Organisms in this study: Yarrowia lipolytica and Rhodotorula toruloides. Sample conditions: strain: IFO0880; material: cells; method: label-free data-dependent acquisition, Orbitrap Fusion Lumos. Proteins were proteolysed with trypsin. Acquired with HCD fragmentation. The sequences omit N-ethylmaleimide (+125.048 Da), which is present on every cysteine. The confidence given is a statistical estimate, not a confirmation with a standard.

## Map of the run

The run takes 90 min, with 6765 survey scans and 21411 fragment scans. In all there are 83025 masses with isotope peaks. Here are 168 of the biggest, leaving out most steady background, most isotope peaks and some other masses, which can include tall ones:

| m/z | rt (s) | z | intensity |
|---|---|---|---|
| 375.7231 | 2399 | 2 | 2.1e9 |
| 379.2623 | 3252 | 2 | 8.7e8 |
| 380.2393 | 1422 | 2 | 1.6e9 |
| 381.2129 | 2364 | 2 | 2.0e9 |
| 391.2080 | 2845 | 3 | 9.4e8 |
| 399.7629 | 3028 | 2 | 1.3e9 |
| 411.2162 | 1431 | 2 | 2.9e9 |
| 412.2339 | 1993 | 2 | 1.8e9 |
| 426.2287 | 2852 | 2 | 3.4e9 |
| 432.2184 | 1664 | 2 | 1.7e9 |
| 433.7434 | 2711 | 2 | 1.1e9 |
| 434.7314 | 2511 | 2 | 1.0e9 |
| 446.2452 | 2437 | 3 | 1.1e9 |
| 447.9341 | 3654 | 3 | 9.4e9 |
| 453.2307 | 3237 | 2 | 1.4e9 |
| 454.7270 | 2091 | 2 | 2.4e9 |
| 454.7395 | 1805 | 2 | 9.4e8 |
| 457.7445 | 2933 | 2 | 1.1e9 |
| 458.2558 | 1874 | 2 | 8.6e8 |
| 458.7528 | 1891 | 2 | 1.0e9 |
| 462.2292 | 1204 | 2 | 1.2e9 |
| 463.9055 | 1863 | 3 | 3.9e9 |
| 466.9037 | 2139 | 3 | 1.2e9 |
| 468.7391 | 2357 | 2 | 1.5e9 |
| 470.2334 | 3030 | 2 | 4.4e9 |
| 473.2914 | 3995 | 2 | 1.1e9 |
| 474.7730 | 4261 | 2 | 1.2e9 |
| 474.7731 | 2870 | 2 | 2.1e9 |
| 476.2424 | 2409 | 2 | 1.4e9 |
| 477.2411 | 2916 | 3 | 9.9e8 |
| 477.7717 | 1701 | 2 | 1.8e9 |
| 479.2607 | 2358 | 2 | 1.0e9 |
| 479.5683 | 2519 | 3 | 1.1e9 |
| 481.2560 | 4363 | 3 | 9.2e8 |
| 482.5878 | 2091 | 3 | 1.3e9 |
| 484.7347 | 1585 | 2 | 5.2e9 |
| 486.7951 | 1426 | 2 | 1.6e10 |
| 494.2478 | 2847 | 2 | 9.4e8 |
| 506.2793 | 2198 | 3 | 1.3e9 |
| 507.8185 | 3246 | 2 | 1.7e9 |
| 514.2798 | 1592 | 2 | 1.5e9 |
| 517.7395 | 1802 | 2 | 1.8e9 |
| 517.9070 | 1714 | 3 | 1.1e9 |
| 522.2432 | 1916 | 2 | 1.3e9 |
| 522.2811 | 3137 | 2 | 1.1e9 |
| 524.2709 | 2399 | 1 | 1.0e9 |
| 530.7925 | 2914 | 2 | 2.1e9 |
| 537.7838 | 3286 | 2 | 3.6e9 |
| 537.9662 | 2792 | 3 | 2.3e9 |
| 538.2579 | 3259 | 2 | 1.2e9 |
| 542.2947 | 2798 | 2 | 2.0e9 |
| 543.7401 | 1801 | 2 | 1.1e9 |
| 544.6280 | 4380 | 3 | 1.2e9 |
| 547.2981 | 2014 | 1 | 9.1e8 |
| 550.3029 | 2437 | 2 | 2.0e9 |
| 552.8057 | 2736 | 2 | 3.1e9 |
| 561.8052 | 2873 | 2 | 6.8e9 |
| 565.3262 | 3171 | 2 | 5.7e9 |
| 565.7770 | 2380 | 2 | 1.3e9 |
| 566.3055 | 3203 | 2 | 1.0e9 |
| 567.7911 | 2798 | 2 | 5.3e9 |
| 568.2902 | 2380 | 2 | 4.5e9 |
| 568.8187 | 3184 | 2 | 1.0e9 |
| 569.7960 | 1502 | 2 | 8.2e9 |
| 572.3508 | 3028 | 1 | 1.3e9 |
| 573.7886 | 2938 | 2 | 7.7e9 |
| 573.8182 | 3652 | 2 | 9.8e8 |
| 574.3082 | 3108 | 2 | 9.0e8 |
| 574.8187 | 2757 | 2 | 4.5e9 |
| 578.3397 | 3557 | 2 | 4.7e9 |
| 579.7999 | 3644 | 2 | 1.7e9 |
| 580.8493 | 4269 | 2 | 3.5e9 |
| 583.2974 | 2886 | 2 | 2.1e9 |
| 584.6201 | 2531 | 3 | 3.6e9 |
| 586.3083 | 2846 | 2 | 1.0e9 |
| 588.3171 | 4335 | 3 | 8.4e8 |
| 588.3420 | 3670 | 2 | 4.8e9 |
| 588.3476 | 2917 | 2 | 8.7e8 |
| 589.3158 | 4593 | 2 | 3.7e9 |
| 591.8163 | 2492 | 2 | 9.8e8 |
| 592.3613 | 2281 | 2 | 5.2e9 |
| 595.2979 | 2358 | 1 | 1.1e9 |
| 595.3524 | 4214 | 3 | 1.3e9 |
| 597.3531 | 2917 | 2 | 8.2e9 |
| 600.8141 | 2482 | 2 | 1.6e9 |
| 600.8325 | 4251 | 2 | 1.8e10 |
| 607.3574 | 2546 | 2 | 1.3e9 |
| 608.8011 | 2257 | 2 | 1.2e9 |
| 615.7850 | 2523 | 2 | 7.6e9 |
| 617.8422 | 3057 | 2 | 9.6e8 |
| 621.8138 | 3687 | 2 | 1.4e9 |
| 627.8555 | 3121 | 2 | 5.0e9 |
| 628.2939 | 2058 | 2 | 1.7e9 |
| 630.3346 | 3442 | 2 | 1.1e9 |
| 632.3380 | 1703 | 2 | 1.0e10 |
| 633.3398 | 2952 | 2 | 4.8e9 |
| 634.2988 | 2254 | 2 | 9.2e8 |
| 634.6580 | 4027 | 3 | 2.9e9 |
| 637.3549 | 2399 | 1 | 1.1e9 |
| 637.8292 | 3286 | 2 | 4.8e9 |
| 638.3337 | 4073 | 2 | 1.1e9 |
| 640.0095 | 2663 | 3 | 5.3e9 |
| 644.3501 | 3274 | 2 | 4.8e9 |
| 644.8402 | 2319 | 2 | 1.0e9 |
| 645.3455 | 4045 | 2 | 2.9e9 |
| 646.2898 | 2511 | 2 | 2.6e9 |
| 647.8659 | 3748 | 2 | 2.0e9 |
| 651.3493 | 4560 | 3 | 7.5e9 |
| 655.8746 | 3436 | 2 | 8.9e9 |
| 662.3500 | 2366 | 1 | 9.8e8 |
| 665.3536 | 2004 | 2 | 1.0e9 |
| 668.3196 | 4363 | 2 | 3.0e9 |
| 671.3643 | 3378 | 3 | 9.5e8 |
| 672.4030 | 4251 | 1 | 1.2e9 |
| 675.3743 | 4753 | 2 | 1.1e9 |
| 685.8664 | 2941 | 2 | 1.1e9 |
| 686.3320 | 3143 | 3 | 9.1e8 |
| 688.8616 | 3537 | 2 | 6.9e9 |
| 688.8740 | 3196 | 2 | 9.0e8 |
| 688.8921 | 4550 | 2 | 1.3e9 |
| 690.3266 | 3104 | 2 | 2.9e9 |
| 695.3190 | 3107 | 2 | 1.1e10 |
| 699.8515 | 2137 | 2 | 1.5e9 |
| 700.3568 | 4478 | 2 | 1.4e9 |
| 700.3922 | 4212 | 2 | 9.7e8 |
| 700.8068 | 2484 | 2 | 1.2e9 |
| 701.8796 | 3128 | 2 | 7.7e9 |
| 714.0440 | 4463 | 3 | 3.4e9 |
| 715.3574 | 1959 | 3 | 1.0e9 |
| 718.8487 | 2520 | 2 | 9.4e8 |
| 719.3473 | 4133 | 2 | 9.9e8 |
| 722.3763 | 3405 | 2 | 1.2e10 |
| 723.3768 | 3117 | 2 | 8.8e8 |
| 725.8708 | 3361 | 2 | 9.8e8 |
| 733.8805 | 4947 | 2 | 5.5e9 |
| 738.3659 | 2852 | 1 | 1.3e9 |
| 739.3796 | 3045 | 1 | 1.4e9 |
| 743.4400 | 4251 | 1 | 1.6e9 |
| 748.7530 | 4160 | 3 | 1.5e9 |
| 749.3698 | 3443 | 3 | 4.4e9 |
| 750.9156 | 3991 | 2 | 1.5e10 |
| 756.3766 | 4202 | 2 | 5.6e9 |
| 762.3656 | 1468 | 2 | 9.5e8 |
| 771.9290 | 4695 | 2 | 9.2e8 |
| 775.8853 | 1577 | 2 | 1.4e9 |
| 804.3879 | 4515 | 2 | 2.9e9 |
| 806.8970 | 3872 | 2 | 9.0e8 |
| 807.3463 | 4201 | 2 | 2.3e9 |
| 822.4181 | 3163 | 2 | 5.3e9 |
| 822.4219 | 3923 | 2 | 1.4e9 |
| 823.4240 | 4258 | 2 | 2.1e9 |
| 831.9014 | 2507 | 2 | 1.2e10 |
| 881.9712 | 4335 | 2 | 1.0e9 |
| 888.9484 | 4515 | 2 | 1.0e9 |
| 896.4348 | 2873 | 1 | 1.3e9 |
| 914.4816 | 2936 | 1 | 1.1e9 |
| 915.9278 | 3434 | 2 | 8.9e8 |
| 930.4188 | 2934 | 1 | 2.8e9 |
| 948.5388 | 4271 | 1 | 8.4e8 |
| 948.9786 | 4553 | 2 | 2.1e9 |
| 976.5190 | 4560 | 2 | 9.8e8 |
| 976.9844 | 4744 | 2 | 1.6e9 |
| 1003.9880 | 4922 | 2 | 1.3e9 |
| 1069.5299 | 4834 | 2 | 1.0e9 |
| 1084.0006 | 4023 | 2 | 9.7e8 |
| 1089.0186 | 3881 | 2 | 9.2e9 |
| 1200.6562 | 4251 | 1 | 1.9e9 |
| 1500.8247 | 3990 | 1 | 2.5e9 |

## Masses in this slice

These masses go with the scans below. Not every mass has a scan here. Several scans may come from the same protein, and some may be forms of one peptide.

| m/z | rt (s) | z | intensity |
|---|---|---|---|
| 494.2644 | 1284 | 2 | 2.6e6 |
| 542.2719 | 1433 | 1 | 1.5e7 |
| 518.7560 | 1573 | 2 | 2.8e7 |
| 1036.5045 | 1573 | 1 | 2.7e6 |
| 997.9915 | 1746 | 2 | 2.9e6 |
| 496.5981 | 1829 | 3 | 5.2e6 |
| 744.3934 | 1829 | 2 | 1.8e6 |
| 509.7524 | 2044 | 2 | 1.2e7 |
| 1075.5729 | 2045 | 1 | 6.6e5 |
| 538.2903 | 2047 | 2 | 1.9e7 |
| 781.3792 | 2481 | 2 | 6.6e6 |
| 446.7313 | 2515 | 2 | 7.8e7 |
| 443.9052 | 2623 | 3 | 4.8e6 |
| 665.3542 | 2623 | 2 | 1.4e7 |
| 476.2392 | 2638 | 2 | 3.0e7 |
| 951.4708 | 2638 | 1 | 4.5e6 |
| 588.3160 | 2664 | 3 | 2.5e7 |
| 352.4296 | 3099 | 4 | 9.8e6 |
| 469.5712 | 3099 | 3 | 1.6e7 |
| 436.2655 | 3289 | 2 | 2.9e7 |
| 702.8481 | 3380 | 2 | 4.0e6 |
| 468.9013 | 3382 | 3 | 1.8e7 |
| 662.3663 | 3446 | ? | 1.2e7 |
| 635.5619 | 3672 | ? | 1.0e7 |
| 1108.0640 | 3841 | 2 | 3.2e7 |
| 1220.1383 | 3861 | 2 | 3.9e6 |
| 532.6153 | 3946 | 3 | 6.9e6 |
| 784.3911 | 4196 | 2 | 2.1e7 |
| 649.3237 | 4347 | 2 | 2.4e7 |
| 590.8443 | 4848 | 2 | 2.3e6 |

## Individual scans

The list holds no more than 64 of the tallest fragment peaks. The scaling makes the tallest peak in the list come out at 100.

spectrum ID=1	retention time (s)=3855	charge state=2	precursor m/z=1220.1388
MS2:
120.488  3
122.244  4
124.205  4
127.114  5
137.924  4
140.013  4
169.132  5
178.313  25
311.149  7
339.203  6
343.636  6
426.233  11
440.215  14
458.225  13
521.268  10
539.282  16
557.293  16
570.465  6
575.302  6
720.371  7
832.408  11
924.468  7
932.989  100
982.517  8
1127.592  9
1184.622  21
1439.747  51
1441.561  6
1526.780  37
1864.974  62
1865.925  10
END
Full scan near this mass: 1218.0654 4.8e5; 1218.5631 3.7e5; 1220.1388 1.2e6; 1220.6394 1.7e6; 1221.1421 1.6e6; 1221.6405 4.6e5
Matched peaks: y9 = 832.408; y12 = 1127.592; y16 = 1439.747; y16^2+ = 720.371; y17 = 1526.780; y20 = 1864.974; y20^2+ = 932.989; y21^2+ = 982.517; b6 = 575.302; b12 = 1184.622; y20-17^2+ = 924.468; b5-18 = 458.225; b6-18 = 557.293; internal PLQ = 339.203; internal PLQS = 426.233
Proposed peptide: TVSTSVPLQSPSAGPVVSAAQAAADK
Reliability: fairly confident, 90%
Protein: Cation efflux protein transmembrane domain-containing protein (FGENESH: predicted gene_5.408, A0A0K3CEK9)

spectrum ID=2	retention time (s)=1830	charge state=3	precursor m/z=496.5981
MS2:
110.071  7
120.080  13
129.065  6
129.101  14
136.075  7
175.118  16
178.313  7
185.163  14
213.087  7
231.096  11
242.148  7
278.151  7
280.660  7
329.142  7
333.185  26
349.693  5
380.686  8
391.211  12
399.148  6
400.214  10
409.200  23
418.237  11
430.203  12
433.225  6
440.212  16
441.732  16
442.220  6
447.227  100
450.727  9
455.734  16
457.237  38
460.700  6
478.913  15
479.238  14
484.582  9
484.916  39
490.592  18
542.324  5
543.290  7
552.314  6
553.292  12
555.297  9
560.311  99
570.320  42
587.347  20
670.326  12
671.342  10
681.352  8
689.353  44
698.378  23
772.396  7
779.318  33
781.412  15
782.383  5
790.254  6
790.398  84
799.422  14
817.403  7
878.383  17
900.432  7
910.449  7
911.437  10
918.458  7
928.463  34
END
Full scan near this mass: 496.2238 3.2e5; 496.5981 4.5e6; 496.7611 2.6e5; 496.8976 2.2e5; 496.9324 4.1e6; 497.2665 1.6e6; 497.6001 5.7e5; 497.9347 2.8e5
Matched peaks: y1 = 175.118; y3 = 333.185; y4 = 447.227; y5 = 560.311; y5^2+ = 280.660; y6 = 689.353; y7 = 790.398; y8 = 918.458; b4 = 457.237; b5 = 570.320; b6 = 698.378; b6^2+ = 349.693; b7 = 799.422; b7^2+ = 400.214; b8 = 928.463; y4-17 = 430.203; y5-17 = 543.290; y6-18 = 671.342; y7-18 = 772.396; y8-18^2+ = 450.727; b4-17 = 440.212; b5-18 = 552.314; b5-17 = 553.292; b6-17 = 681.352; b7-18 = 781.412; b7-18^2+ = 391.211; b8-18 = 910.449; b8-17 = 911.437; b8-18^2+ = 455.734; a5 = 542.324; prec-18^3+ = 490.592; internal TE-18 = 213.087; internal TE = 231.096; internal QL = 242.148; internal AEQ = 329.142
Proposed peptide: KAEQLQTELNSAR
Reliability: confident, 99%
Protein: P-loop containing nucleoside triphosphate hydrolase protein (AAT19DRAFT_11721, A0A2S9ZWE1)

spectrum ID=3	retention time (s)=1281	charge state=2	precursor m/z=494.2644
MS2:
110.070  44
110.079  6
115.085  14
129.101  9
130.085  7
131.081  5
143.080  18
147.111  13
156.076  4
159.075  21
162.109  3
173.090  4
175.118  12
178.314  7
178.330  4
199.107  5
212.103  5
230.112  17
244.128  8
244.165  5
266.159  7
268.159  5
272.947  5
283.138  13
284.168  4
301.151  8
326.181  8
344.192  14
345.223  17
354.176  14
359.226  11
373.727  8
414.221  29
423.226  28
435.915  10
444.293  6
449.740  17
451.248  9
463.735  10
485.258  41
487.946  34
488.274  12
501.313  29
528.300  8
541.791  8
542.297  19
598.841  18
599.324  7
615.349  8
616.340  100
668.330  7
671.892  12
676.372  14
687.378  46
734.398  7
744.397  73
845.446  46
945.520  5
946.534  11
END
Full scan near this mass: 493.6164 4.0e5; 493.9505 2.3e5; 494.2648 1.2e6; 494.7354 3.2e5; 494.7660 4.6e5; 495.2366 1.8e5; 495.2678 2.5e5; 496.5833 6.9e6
Matched peaks: none made
Proposed peptide: no peptide assigned

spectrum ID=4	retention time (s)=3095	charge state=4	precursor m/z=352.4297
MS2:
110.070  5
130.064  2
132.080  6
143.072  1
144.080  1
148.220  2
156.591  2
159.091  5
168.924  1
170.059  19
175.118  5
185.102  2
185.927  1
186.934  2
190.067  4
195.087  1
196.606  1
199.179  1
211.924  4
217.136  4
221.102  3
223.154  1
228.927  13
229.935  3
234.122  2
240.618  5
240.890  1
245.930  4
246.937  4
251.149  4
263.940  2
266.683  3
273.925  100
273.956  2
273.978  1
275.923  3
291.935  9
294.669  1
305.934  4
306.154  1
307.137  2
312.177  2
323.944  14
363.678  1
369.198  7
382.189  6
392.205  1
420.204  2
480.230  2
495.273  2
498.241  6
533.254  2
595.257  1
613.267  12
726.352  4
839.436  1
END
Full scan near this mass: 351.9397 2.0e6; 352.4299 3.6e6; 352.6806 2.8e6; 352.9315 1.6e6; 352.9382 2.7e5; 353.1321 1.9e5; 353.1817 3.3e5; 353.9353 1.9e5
Matched peaks: y1 = 175.118; y2 = 312.177; y2^2+ = 156.591; y3 = 369.198; y3^2+ = 185.102; y4 = 498.241; y5 = 613.267; y5^2+ = 307.137; y6 = 726.352; y6^2+ = 363.678; y7 = 839.436; y4-18 = 480.230; y4-18^2+ = 240.618; y5-18 = 595.257; internal LHM = 382.189; internal LHMI = 495.273; H immonium = 110.070; W immonium = 159.091
Proposed peptide: WLHMIIDEGHR
Reliability: confident, 99%
Protein: BY PROTMAP: gi|472585019|gb|EMS22585.1| ATP-dependent helicase STH1/SNF2 [Rhodosporidium toruloides NP11] gi|647403338|emb|CDR49466.1| RHTO0S27e00276g1_1 [Rhodosporidium toruloides] (FGENESH: predicted gene_6.23, A0A0K3CFD9)

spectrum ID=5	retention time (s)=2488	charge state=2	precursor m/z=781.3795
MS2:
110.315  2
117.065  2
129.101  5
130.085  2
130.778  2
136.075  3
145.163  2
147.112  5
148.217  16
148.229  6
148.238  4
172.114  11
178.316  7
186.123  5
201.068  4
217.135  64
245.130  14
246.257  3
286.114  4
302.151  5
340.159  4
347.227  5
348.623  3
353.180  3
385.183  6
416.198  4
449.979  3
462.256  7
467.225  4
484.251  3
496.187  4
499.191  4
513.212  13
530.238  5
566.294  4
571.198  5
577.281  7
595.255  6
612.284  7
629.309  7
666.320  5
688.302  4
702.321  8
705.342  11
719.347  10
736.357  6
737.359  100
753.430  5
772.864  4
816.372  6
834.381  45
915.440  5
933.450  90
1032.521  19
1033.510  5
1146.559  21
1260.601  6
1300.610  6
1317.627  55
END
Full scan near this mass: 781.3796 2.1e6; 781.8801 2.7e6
Matched peaks: y1 = 147.112; y3 = 347.227; y4 = 462.256; y5 = 577.281; y6 = 705.342; y7 = 834.381; y8 = 933.450; y8^2+ = 467.225; y9 = 1032.521; y10 = 1146.559; y11 = 1260.601; y12 = 1317.627; b2 = 245.130; b3 = 302.151; b4 = 416.198; b5 = 530.238; b6 = 629.309; y1-18 = 129.101; y1-17 = 130.085; y6-17 = 688.302; y7-18 = 816.372; y8-18 = 915.440; y12-17 = 1300.610; b5-17 = 513.212; b6-17 = 612.284; a2 = 217.135; prec-17^2+ = 772.864; internal GNN = 286.114; internal GNNV = 385.183
Proposed peptide: MIGNNVVEQDDTVK
Reliability: tentative, 50%
Other candidates: MLGNNVVEQDDTVK (tentative, 50%)
Protein: 5'-3' exoribonuclease (FGENESH: predicted gene_5.555, A0A0K3CBL7)

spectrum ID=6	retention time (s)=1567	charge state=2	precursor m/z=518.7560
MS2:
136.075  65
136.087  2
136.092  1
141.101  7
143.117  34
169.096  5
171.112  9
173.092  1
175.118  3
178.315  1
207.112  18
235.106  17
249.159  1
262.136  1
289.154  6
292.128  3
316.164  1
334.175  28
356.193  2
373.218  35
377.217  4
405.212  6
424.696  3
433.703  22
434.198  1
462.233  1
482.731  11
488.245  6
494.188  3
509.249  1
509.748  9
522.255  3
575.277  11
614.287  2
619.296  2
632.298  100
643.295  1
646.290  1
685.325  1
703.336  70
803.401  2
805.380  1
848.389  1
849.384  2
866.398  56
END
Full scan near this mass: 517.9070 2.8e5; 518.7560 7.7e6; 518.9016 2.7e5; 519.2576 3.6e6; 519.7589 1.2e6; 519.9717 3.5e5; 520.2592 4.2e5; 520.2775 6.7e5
Matched peaks: y1 = 175.118; y3 = 373.218; y4 = 488.245; y5 = 575.277; y6 = 632.298; y7 = 703.336; y8 = 866.398; y8^2+ = 433.703; b2 = 171.112; b3 = 334.175; b4 = 405.212; b5 = 462.233; y3-17 = 356.193; y6-18 = 614.287; y7-18 = 685.325; y8-18 = 848.389; y8-18^2+ = 424.696; b3-18 = 316.164; a2 = 143.117; a4 = 377.217; prec-18^2+ = 509.748; internal YA-28 = 207.112; internal YA = 235.106; internal YAG = 292.128; Y immonium = 136.075
Proposed peptide: GIYAGSDPTR
Reliability: confident, 99%
Protein: BY PROTMAP: gi|472584053|gb|EMS21669.1| histidine acid phosphatase [Rhodosporidium toruloides NP11] gi|647400304|emb|CDR45659.1| RHTO0S11e03070g1_1 [Rhodosporidium toruloides] (FGENESH: predicted gene_3.111, A0A0K3C7X7)

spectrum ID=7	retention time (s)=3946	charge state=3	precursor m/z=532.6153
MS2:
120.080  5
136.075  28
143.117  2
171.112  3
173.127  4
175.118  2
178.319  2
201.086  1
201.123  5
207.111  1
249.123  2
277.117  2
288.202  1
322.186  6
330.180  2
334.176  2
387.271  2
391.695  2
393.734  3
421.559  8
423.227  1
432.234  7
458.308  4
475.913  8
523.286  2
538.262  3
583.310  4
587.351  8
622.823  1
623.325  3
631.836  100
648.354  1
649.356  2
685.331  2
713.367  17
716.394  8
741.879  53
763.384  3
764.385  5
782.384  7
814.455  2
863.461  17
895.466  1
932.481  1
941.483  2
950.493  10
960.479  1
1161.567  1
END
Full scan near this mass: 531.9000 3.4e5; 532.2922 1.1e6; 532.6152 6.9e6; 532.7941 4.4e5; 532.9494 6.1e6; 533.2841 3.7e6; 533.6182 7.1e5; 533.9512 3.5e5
Matched peaks: y1 = 175.118; y2 = 322.186; y4 = 538.262; y5 = 685.331; y6 = 782.384; y6^2+ = 391.695; y7 = 895.466; y9^2+ = 583.310; y10^2+ = 631.836; y10^3+ = 421.559; y11^2+ = 713.367; y11^3+ = 475.913; y12^2+ = 741.879; b2 = 171.112; b3 = 334.176; b7 = 814.455; y10-17^2+ = 623.325; a2 = 143.117; internal EF-28 = 249.123; internal EF = 277.117; F immonium = 120.080; Y immonium = 136.075
Proposed peptide: LGYPNRLPFSEFR
Reliability: confident, 99%
Protein: P-loop containing nucleoside triphosphate hydrolase protein (AAT19DRAFT_11721, A0A2S9ZWE1)

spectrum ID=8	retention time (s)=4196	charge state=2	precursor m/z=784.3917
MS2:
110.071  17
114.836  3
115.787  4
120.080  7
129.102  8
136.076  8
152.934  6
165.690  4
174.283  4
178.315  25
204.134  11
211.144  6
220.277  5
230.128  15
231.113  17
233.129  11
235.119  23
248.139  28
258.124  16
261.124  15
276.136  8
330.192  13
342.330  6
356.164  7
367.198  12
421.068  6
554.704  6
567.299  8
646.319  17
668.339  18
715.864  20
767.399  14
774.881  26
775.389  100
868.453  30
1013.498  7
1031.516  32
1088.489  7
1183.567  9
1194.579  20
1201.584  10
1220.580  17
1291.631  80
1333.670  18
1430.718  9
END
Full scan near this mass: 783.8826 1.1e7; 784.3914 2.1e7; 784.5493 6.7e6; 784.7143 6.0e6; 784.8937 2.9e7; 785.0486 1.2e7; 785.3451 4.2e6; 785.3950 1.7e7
Matched peaks: y2 = 204.134; y3 = 367.198; y10 = 1220.580; y11 = 1333.670; y12 = 1430.718; y12^2+ = 715.864; b2 = 235.119; b9 = 1088.489; b10 = 1201.584; y1-18 = 129.102; b3-18 = 330.192; b10-18 = 1183.567; prec-18^2+ = 775.389; H immonium = 110.071; Y immonium = 136.076
Proposed peptide: HPLYDYIEGLYGK
Reliability: confident, 99%
Protein: 5'-3' exoribonuclease (FGENESH: predicted gene_5.555, A0A0K3CBL7)

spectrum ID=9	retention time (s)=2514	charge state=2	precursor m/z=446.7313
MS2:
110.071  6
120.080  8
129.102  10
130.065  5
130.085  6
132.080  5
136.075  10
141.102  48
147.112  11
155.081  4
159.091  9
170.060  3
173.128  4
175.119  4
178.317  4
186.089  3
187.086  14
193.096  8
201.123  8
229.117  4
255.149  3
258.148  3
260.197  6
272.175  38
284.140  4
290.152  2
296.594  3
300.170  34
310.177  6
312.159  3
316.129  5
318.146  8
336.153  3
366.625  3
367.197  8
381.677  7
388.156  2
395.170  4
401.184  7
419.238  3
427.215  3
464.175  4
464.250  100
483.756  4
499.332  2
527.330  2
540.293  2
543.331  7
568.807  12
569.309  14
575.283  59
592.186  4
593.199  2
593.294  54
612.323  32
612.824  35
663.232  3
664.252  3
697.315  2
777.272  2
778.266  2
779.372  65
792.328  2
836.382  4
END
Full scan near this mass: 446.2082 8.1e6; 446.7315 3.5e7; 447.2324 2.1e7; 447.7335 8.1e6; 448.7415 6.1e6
Matched peaks: y1 = 147.112; y2 = 310.177; y3 = 367.197; y4 = 464.250; y5 = 593.294; y6 = 779.372; b2 = 300.170; y1-18 = 129.102; y1-17 = 130.085; y5-18 = 575.283; y6-17^2+ = 381.677; a2 = 272.175; internal PG = 155.081; internal WE = 316.129; internal PGY = 318.146; Y immonium = 136.075; W immonium = 159.091
Proposed peptide: LWEPGYK
Reliability: confident, 98%
Protein: 5'-3' exoribonuclease (FGENESH: predicted gene_5.555, A0A0K3CBL7)

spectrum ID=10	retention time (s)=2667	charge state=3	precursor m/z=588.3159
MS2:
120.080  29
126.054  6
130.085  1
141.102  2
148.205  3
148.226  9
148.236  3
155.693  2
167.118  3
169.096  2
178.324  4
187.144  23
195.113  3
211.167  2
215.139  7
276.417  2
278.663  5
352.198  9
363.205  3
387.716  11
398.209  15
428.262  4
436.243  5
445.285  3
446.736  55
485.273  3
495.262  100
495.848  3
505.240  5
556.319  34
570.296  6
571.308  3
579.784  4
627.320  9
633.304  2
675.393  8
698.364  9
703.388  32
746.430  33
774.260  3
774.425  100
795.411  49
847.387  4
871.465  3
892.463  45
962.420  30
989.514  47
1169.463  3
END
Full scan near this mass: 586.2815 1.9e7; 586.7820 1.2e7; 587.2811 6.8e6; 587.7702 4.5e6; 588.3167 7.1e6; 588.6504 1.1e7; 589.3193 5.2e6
Matched peaks: y5 = 570.296; y6 = 627.320; y7 = 698.364; y8 = 795.411; y8^2+ = 398.209; y9 = 892.463; y9^2+ = 446.736; y10 = 989.514; y10^2+ = 495.262; b4 = 428.262; b5 = 556.319; b5^2+ = 278.663; b6 = 703.388; b6^2+ = 352.198; b7 = 774.425; b7^2+ = 387.716; b8^2+ = 436.243; a6 = 675.393; a7 = 746.430; internal AP-28 = 141.102; internal PP-28 = 167.118; internal AP = 169.096; internal PP = 195.113; internal APPP = 363.205; F immonium = 120.080
Proposed peptide: RASLQFAPPPAGPNSPR
Reliability: confident, 99%
Protein: P-loop containing nucleoside triphosphate hydrolase protein (AAT19DRAFT_11721, A0A2S9ZWE1)

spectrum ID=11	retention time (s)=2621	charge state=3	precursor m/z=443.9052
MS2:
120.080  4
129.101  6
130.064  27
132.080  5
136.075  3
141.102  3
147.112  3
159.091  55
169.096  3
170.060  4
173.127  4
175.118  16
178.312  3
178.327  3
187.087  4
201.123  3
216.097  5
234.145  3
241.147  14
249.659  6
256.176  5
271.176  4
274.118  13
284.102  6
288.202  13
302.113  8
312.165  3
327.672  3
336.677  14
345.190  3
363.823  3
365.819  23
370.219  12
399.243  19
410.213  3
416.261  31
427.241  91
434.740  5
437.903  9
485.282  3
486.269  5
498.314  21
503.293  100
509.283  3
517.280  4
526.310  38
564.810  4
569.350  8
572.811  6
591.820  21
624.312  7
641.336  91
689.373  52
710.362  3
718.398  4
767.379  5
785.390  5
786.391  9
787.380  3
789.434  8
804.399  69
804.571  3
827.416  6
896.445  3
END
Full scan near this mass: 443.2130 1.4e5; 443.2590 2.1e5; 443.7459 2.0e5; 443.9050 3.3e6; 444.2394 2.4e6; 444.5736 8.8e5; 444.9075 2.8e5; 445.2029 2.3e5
Matched peaks: y1 = 175.118; y2 = 288.202; y3 = 416.261; y4 = 503.293; y5 = 689.373; y5^2+ = 345.190; y6 = 804.399; b2 = 256.176; b3 = 370.219; b4 = 427.241; b5 = 526.310; b6 = 641.336; b7 = 827.416; y2-17 = 271.176; y4-18 = 485.282; y4-17 = 486.269; y5-17^2+ = 336.677; y6-18 = 786.391; b2-17^2+ = 120.080; b4-17 = 410.213; b5-17 = 509.283; b6-17 = 624.312; b6-18^2+ = 312.165; b8-18 = 896.445; a4 = 399.243; a5 = 498.314; prec-18^3+ = 437.903; internal SQ = 216.097; internal WS = 274.118; internal DW = 302.113; W immonium = 159.091
Proposed peptide: RVNGVDWSQIR
Reliability: confident, 99%
Protein: BY PROTMAP: gi|472583956|gb|EMS21572.1| DNA ligase [Rhodosporidium toruloides NP11] (FGENESH: predicted gene_3.203, A0A0K3CFC3)

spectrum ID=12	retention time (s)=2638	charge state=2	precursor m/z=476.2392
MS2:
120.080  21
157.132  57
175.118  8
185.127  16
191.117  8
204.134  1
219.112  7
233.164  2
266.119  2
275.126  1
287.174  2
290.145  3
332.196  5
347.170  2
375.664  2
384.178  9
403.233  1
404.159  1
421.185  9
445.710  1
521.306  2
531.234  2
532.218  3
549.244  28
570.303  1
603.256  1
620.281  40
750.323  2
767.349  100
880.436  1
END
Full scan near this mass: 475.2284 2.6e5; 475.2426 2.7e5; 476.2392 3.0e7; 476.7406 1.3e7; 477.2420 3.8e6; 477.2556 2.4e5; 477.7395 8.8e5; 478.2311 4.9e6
Matched peaks: y1 = 175.118; y2 = 290.145; y3 = 421.185; y4 = 549.244; y4^2+ = 275.126; y5 = 620.281; y6 = 767.349; y6^2+ = 384.178; y7 = 880.436; b2 = 185.127; b3 = 332.196; b4 = 403.233; y3-17 = 404.159; y4-18 = 531.234; y4-17 = 532.218; y4-18^2+ = 266.119; y5-17 = 603.256; y6-17 = 750.323; y6-17^2+ = 375.664; a2 = 157.132; internal FA-28 = 191.117; internal FA = 219.112; internal FAQ = 347.170; F immonium = 120.080
Proposed peptide: AIFAQMDR
Reliability: confident, 99%
Protein: BY PROTMAP: gi|472585019|gb|EMS22585.1| ATP-dependent helicase STH1/SNF2 [Rhodosporidium toruloides NP11] gi|647403338|emb|CDR49466.1| RHTO0S27e00276g1_1 [Rhodosporidium toruloides] (FGENESH: predicted gene_6.23, A0A0K3CFD9)

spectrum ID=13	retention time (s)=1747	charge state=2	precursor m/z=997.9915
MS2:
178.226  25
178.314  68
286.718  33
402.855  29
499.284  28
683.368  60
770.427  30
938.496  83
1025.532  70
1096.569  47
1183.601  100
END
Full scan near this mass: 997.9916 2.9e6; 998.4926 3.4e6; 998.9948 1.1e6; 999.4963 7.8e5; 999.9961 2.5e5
Matched peaks: y5 = 499.284; y7 = 683.368; y10 = 938.496; y11 = 1025.532; y12 = 1096.569; y13 = 1183.601
Proposed peptide: LAQNDAAQSASPSAPSPAPSK
Reliability: fairly confident, 90%
Protein: a variant or close relative of Cation efflux protein transmembrane domain-containing protein (FGENESH: predicted gene_5.408, A0A0K3CEK9)

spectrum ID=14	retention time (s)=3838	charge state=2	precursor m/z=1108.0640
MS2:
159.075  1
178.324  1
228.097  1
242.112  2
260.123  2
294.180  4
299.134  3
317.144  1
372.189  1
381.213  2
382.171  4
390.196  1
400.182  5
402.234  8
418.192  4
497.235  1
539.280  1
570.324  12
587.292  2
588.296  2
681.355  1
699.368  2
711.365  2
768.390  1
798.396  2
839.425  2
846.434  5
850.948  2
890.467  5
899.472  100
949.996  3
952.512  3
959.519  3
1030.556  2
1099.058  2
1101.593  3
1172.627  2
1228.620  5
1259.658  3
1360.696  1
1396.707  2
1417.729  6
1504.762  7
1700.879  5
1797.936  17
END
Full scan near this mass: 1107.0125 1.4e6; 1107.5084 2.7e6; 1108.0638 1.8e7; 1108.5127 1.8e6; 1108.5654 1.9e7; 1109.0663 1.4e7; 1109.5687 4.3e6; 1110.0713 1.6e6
Matched peaks: y4 = 402.234; y6 = 570.324; y7 = 699.368; y8 = 846.434; y9 = 959.519; y10 = 1030.556; y11 = 1101.593; y12 = 1172.627; y13 = 1259.658; y14 = 1360.696; y15 = 1417.729; y16 = 1504.762; y18 = 1700.879; y18^2+ = 850.948; y19 = 1797.936; y19^2+ = 899.472; y20^2+ = 949.996; b2 = 159.075; b4 = 317.144; b5 = 418.192; b8 = 711.365; b9 = 798.396; y7-18 = 681.355; y19-18^2+ = 890.467; b3-18 = 228.097; b4-18 = 299.134; b5-18 = 400.182; b6-18 = 497.235; a5 = 390.196; prec-18^2+ = 1099.058; internal SAT-18 = 242.112; internal SAT = 260.123; internal PPV = 294.180; internal PPVS = 381.213; internal PPVSGT = 539.280
Proposed peptide: SASATPPVSGTSAAAIFEPAPASK
Reliability: confident, 99%
Protein: a variant or close relative of Cation efflux protein transmembrane domain-containing protein (FGENESH: predicted gene_5.408, A0A0K3CEK9)

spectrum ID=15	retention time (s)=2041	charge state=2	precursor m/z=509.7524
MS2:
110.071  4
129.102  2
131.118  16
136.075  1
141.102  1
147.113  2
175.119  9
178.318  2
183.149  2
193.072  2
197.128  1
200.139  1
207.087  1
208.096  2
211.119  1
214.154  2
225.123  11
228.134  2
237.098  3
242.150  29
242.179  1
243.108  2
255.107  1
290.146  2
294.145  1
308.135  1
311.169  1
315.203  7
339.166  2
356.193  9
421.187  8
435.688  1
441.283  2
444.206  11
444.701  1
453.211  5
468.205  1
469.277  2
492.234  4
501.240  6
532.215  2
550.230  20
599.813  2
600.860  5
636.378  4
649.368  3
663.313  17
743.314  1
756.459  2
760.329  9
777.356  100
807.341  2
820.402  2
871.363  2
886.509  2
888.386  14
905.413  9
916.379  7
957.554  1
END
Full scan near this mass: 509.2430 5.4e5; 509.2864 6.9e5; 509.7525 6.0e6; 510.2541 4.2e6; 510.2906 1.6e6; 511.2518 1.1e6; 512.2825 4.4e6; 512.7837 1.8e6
Matched peaks: y1 = 175.119; y2 = 290.146; y3 = 421.187; y4 = 550.230; y5 = 663.313; y6 = 777.356; y7 = 905.413; y7^2+ = 453.211; b2 = 242.150; b3 = 356.193; b4 = 469.277; y4-18 = 532.215; y6-17 = 760.329; y7-17 = 888.386; y7-18^2+ = 444.206; y7-17^2+ = 444.701; b2-17 = 225.123; b3-17 = 339.166; a2 = 214.154; a4 = 441.283; prec-17^2+ = 501.240; internal NL-28 = 200.139; internal NL = 228.134; internal QN = 243.108
Proposed peptide: LQNLEMDR
Reliability: confident, 99%
Protein: P-loop containing nucleoside triphosphate hydrolase protein (AAT19DRAFT_11721, A0A2S9ZWE1)

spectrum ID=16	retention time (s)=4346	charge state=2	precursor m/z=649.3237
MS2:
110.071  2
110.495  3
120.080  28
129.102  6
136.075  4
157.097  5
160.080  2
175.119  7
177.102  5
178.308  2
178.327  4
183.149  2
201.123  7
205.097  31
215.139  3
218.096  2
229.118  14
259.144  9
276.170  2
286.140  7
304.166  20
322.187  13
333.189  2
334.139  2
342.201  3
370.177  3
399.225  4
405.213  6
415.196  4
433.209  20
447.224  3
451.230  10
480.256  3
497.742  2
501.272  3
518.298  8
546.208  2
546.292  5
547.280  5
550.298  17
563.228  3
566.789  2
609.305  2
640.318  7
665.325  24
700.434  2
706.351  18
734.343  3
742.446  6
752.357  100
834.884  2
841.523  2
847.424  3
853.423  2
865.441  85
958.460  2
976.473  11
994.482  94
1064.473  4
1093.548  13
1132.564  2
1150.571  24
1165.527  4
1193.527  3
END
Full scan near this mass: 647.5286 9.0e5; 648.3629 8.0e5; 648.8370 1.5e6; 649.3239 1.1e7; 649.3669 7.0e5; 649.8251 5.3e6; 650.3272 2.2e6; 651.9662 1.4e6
Matched peaks: y1 = 175.119; y2 = 322.187; y3 = 451.230; y4 = 550.298; y5 = 665.325; y6 = 752.357; y7 = 865.441; y8 = 994.482; y8^2+ = 497.742; y9 = 1093.548; y9^2+ = 547.280; y10 = 1150.571; b2 = 205.097; b3 = 304.166; b4 = 433.209; b5 = 546.292; b8 = 847.424; y6-18 = 734.343; y10-18 = 1132.564; y10-18^2+ = 566.789; b4-18 = 415.196; b9-18 = 958.460; a2 = 177.102; a3 = 276.170; a4 = 405.213; a5 = 518.298; prec-18^2+ = 640.318; internal GV-28 = 129.102; internal GV = 157.097; internal LS = 201.123; internal VE = 229.118; internal GVE = 286.140; internal VEL = 342.201; internal GVEL = 399.225; F immonium = 120.080
Proposed peptide: FGVELSDVEFR
Reliability: confident, 99%
Protein: 5'-3' exoribonuclease (FGENESH: predicted gene_5.555, A0A0K3CBL7)

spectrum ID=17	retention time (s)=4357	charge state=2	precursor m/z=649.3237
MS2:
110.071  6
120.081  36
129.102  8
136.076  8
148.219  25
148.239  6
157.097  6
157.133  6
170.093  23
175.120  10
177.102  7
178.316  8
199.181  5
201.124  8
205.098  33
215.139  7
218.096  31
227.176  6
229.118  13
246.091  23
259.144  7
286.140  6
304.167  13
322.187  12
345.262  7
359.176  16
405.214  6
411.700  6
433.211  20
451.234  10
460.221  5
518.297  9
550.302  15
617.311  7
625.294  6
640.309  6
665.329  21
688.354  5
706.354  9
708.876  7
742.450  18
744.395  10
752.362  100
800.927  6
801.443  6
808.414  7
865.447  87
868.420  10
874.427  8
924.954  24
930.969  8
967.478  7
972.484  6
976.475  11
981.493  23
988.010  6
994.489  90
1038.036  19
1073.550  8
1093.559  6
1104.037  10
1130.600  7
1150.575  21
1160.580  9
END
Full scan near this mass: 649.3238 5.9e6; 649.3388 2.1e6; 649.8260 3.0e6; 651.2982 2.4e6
The same precursor as scan 16 and at about the same time. Shared peaks include that scan's y3, y4, y5, y6, y7, y8, y9 and y10.
Matched peaks: y1 = 175.120; y2 = 322.187; y3 = 451.234; y4 = 550.302; y5 = 665.329; y6 = 752.362; y7 = 865.447; y8 = 994.489; y9 = 1093.559; y10 = 1150.575; b2 = 205.098; b3 = 304.167; b4 = 433.211; b9 = 976.475; a2 = 177.102; a4 = 405.214; internal GV-28 = 129.102; internal GV = 157.097; internal LS = 201.124; internal VE = 229.118; internal GVE = 286.140; F immonium = 120.081
Proposed peptide: FGVELSDVEFR
Reliability: confident, 99%
Protein: 5'-3' exoribonuclease (FGENESH: predicted gene_5.555, A0A0K3CBL7)

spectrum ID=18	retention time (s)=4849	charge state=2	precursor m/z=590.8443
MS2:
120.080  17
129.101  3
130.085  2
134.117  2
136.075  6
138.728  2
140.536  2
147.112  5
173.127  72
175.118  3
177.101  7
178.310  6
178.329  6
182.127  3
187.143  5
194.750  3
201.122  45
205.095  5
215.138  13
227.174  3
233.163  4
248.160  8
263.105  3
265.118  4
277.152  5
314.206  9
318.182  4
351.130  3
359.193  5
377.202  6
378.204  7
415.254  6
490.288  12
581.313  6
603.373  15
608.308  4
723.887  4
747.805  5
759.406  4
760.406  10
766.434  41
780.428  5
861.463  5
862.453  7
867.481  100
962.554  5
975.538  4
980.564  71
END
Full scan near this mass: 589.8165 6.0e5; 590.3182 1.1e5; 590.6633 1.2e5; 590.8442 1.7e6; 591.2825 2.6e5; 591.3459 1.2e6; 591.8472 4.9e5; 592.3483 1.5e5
Matched peaks: y1 = 147.112; y2 = 248.160; y3 = 377.202; y4 = 490.288; y5 = 603.373; y6 = 766.434; y7 = 867.481; y8 = 980.564; b2 = 201.122; b3 = 314.206; b4 = 415.254; y1-18 = 129.101; y1-17 = 130.085; y3-18 = 359.193; y8-18 = 962.554; a2 = 173.127; internal IT-28 = 187.143; internal IT = 215.138; internal LI = 227.174; internal TY = 265.118; internal YL = 277.152; internal ITY = 378.204; Y immonium = 136.075
Proposed peptide: SLITYLIETK
Reliability: confident, 99%
Protein: BY PROTMAP: gi|472585019|gb|EMS22585.1| ATP-dependent helicase STH1/SNF2 [Rhodosporidium toruloides NP11] gi|647403338|emb|CDR49466.1| RHTO0S27e00276g1_1 [Rhodosporidium toruloides] (FGENESH: predicted gene_6.23, A0A0K3CFD9)

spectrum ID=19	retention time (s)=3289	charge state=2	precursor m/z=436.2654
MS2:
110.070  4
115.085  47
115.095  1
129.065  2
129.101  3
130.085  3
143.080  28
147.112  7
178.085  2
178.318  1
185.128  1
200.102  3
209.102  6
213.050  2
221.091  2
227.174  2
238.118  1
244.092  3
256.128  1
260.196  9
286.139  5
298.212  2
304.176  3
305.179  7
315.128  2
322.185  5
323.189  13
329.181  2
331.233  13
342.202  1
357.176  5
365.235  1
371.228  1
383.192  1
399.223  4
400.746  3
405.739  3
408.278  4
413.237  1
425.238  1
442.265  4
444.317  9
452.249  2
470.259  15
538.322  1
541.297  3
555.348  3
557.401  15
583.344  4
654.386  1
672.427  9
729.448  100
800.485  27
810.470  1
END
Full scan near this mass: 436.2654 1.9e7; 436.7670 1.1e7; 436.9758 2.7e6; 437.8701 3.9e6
Matched peaks: y1 = 147.112; y2 = 260.196; y3 = 331.233; y4 = 444.317; y5 = 557.401; y6 = 672.427; y7 = 729.448; y8 = 800.485; y8^2+ = 400.746; b2 = 143.080; b3 = 200.102; b4 = 315.128; b6 = 541.297; y1-18 = 129.101; y1-17 = 130.085; a2 = 115.085; internal AG = 129.065; internal LA = 185.128; internal LL = 227.174; internal AGD = 244.092; internal GDL = 286.139; internal LLA = 298.212; internal DLL = 342.202; internal AGDL = 357.176; internal GDLL = 399.223; internal DLLA = 413.237
Proposed peptide: AAGDLLALK
Reliability: confident, 99%
Protein: P-loop containing nucleoside triphosphate hydrolase protein (AAT19DRAFT_11721, A0A2S9ZWE1)

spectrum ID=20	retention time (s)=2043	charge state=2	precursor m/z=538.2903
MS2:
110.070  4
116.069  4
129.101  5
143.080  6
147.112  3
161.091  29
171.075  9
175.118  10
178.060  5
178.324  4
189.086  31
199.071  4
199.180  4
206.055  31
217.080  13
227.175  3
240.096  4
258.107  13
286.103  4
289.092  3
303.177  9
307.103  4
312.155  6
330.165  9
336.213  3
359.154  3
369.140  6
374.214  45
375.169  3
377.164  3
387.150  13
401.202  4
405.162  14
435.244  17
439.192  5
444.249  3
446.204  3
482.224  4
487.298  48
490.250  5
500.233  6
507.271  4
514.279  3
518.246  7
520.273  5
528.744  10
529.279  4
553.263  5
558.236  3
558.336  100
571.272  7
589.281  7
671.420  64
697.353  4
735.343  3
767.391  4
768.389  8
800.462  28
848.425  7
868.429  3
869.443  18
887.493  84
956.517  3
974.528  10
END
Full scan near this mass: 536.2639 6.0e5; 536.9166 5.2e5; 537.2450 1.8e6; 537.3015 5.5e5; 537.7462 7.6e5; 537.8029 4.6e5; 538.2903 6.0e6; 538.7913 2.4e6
Matched peaks: y1 = 175.118; y2 = 303.177; y3 = 374.214; y4 = 487.298; y5 = 558.336; y6 = 671.420; y6^2+ = 336.213; y7 = 800.462; y8 = 887.493; y8^2+ = 444.249; y9 = 974.528; b2 = 189.086; b4 = 405.162; b5 = 518.246; b6 = 589.281; y8-18^2+ = 435.244; y9-18 = 956.517; b2-18 = 171.075; b3-18 = 258.107; b4-18 = 387.150; b5-18 = 500.233; b6-18 = 571.272; a2 = 161.091; a4 = 377.164; a5 = 490.250; internal SE-18 = 199.071; internal SE = 217.080; internal SEL-18 = 312.155; internal SEL = 330.165; internal SELA = 401.202
Proposed peptide: TSSELAIAQR
Reliability: confident, 99%
Protein: P-loop containing nucleoside triphosphate hydrolase protein (AAT19DRAFT_11721, A0A2S9ZWE1)

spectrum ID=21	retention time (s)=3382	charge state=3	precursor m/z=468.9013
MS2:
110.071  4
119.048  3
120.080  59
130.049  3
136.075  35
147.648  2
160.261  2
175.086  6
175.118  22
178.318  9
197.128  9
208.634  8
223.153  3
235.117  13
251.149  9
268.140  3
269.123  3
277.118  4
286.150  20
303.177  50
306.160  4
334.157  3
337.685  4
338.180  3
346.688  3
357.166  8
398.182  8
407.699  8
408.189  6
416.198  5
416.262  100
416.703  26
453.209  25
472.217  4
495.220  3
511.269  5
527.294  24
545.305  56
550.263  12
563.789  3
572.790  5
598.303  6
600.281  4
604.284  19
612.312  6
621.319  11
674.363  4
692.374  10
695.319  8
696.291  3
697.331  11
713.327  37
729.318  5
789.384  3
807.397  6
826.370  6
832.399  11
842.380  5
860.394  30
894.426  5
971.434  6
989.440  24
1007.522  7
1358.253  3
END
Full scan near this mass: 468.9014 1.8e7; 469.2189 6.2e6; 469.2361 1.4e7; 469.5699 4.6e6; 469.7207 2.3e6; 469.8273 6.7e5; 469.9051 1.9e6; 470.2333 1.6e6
Matched peaks: y1 = 175.118; y2 = 303.177; y3 = 416.262; y3^2+ = 208.634; y4 = 545.305; y5 = 692.374; y5^2+ = 346.688; y6 = 807.397; y7 = 894.426; y8 = 1007.522; y9^2+ = 572.790; y10^2+ = 621.319; b3 = 398.182; b4 = 511.269; b5 = 598.303; b6 = 713.327; b6^2+ = 357.166; b7 = 860.394; b8 = 989.440; b8^2+ = 495.220; y2-17 = 286.150; y4-18 = 527.294; y5-18 = 674.363; y5-18^2+ = 337.685; y5-17^2+ = 338.180; y6-18 = 789.384; y9-18^2+ = 563.789; y10-18^2+ = 612.312; b6-18 = 695.319; b7-18 = 842.380; b8-18 = 971.434; a7 = 832.399; internal HL-28 = 223.153; internal PH = 235.117; internal HL = 251.149; internal FE = 277.118; internal HLSD = 453.209; internal PHLSD = 550.263; internal PHLSDF = 697.331; H immonium = 110.071; F immonium = 120.080; Y immonium = 136.075
Proposed peptide: YPHLSDFEIQR
Reliability: confident, 99%
Protein: 5'-3' exoribonuclease (FGENESH: predicted gene_5.555, A0A0K3CBL7)

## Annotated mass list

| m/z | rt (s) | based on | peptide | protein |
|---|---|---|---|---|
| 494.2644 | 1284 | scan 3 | no label | - |
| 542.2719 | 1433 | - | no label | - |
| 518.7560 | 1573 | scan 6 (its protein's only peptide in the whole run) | GIYAGSDPTR | BY PROTMAP: gi|472584053|gb|EMS21669.1| histidine acid phosphatase [Rhodosporidium toruloides NP11] gi|647400304|emb|CDR45659.1| RHTO0S11e03070g1_1 [Rhodosporidium toruloides] (A0A0K3C7X7) (rests on one peptide) |
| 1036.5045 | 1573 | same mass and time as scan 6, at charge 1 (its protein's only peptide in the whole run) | GIYAGSDPTR | BY PROTMAP: gi|472584053|gb|EMS21669.1| histidine acid phosphatase [Rhodosporidium toruloides NP11] gi|647400304|emb|CDR45659.1| RHTO0S11e03070g1_1 [Rhodosporidium toruloides] (A0A0K3C7X7) (rests on one peptide) |
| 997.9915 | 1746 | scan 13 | LAQNDAAQSASPSAPSPAPSK | a variant or close relative of Cation efflux protein transmembrane domain-containing protein (A0A0K3CEK9) |
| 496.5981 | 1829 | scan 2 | KAEQLQTELNSAR | P-loop containing nucleoside triphosphate hydrolase protein (A0A2S9ZWE1) |
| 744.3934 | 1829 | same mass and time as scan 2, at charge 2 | KAEQLQTELNSAR | P-loop containing nucleoside triphosphate hydrolase protein (A0A2S9ZWE1) |
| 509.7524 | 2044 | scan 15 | LQNLEMDR | P-loop containing nucleoside triphosphate hydrolase protein (A0A2S9ZWE1) |
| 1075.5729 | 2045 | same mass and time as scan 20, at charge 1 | TSSELAIAQR | P-loop containing nucleoside triphosphate hydrolase protein (A0A2S9ZWE1) |
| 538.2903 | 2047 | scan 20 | TSSELAIAQR | P-loop containing nucleoside triphosphate hydrolase protein (A0A2S9ZWE1) |
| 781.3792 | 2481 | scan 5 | MIGNNVVEQDDTVK (I or L uncertain) | 5'-3' exoribonuclease (A0A0K3CBL7) |
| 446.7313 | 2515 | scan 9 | LWEPGYK | 5'-3' exoribonuclease (A0A0K3CBL7) |
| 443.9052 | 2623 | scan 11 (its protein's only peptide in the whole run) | RVNGVDWSQIR | BY PROTMAP: gi|472583956|gb|EMS21572.1| DNA ligase [Rhodosporidium toruloides NP11] (A0A0K3CFC3) (rests on one peptide) |
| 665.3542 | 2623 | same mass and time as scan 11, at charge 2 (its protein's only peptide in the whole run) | RVNGVDWSQIR | BY PROTMAP: gi|472583956|gb|EMS21572.1| DNA ligase [Rhodosporidium toruloides NP11] (A0A0K3CFC3) (rests on one peptide) |
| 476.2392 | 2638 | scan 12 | AIFAQMDR | BY PROTMAP: gi|472585019|gb|EMS22585.1| ATP-dependent helicase STH1/SNF2 [Rhodosporidium toruloides NP11] gi|647403338|emb|CDR49466.1| RHTO0S27e00276g1_1 [Rhodosporidium toruloides] (A0A0K3CFD9) |
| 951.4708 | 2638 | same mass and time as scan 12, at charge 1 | AIFAQMDR | BY PROTMAP: gi|472585019|gb|EMS22585.1| ATP-dependent helicase STH1/SNF2 [Rhodosporidium toruloides NP11] gi|647403338|emb|CDR49466.1| RHTO0S27e00276g1_1 [Rhodosporidium toruloides] (A0A0K3CFD9) |
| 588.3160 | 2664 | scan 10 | RASLQFAPPPAGPNSPR | P-loop containing nucleoside triphosphate hydrolase protein (A0A2S9ZWE1) |
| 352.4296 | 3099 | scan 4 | WLHMIIDEGHR | BY PROTMAP: gi|472585019|gb|EMS22585.1| ATP-dependent helicase STH1/SNF2 [Rhodosporidium toruloides NP11] gi|647403338|emb|CDR49466.1| RHTO0S27e00276g1_1 [Rhodosporidium toruloides] (A0A0K3CFD9) |
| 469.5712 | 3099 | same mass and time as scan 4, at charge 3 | WLHMIIDEGHR | BY PROTMAP: gi|472585019|gb|EMS22585.1| ATP-dependent helicase STH1/SNF2 [Rhodosporidium toruloides NP11] gi|647403338|emb|CDR49466.1| RHTO0S27e00276g1_1 [Rhodosporidium toruloides] (A0A0K3CFD9) |
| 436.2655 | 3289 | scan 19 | AAGDLLALK | P-loop containing nucleoside triphosphate hydrolase protein (A0A2S9ZWE1) |
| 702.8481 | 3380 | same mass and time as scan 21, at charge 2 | YPHLSDFEIQR | 5'-3' exoribonuclease (A0A0K3CBL7) |
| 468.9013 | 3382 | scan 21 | YPHLSDFEIQR | 5'-3' exoribonuclease (A0A0K3CBL7) |
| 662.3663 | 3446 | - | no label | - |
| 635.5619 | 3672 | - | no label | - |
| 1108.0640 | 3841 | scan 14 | SASATPPVSGTSAAAIFEPAPASK | a variant or close relative of Cation efflux protein transmembrane domain-containing protein (A0A0K3CEK9) |
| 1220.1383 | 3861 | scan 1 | TVSTSVPLQSPSAGPVVSAAQAAADK | Cation efflux protein transmembrane domain-containing protein (A0A0K3CEK9) |
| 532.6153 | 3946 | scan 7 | LGYPNRLPFSEFR | P-loop containing nucleoside triphosphate hydrolase protein (A0A2S9ZWE1) |
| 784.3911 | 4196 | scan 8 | HPLYDYIEGLYGK | 5'-3' exoribonuclease (A0A0K3CBL7) |
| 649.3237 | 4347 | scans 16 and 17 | FGVELSDVEFR | 5'-3' exoribonuclease (A0A0K3CBL7) |
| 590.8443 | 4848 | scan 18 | SLITYLIETK | BY PROTMAP: gi|472585019|gb|EMS22585.1| ATP-dependent helicase STH1/SNF2 [Rhodosporidium toruloides NP11] gi|647403338|emb|CDR49466.1| RHTO0S27e00276g1_1 [Rhodosporidium toruloides] (A0A0K3CFD9) |

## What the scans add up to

- Scans 1, 13 and 14: 3 peptides of Cation efflux protein transmembrane domain-containing protein (FGENESH: predicted gene_5.408, A0A0K3CEK9) or of its close relatives.
- Scans 2, 7, 10, 15, 19 and 20: 6 peptides of P-loop containing nucleoside triphosphate hydrolase protein (AAT19DRAFT_11721, A0A2S9ZWE1). These scans cover residues 737-749, 1166-1174, 1208-1217, 1222-1234, 1409-1416 and 1617-1633 of its 1638 residues.
- Scans 4, 12 and 18: 3 peptides of BY PROTMAP: gi|472585019|gb|EMS22585.1| ATP-dependent helicase STH1/SNF2 [Rhodosporidium toruloides NP11] gi|647403338|emb|CDR49466.1| RHTO0S27e00276g1_1 [Rhodosporidium toruloides] (FGENESH: predicted gene_6.23, A0A0K3CFD9). These scans cover residues 558-567, 642-652 and 1044-1051 of its 1329 residues.
- Scans 5, 8, 9, 16, 17 and 21: 5 peptides of 5'-3' exoribonuclease (FGENESH: predicted gene_5.555, A0A0K3CBL7). These scans cover residues 670-690, 698-708, 838-848 and 862-874 of its 1144 residues.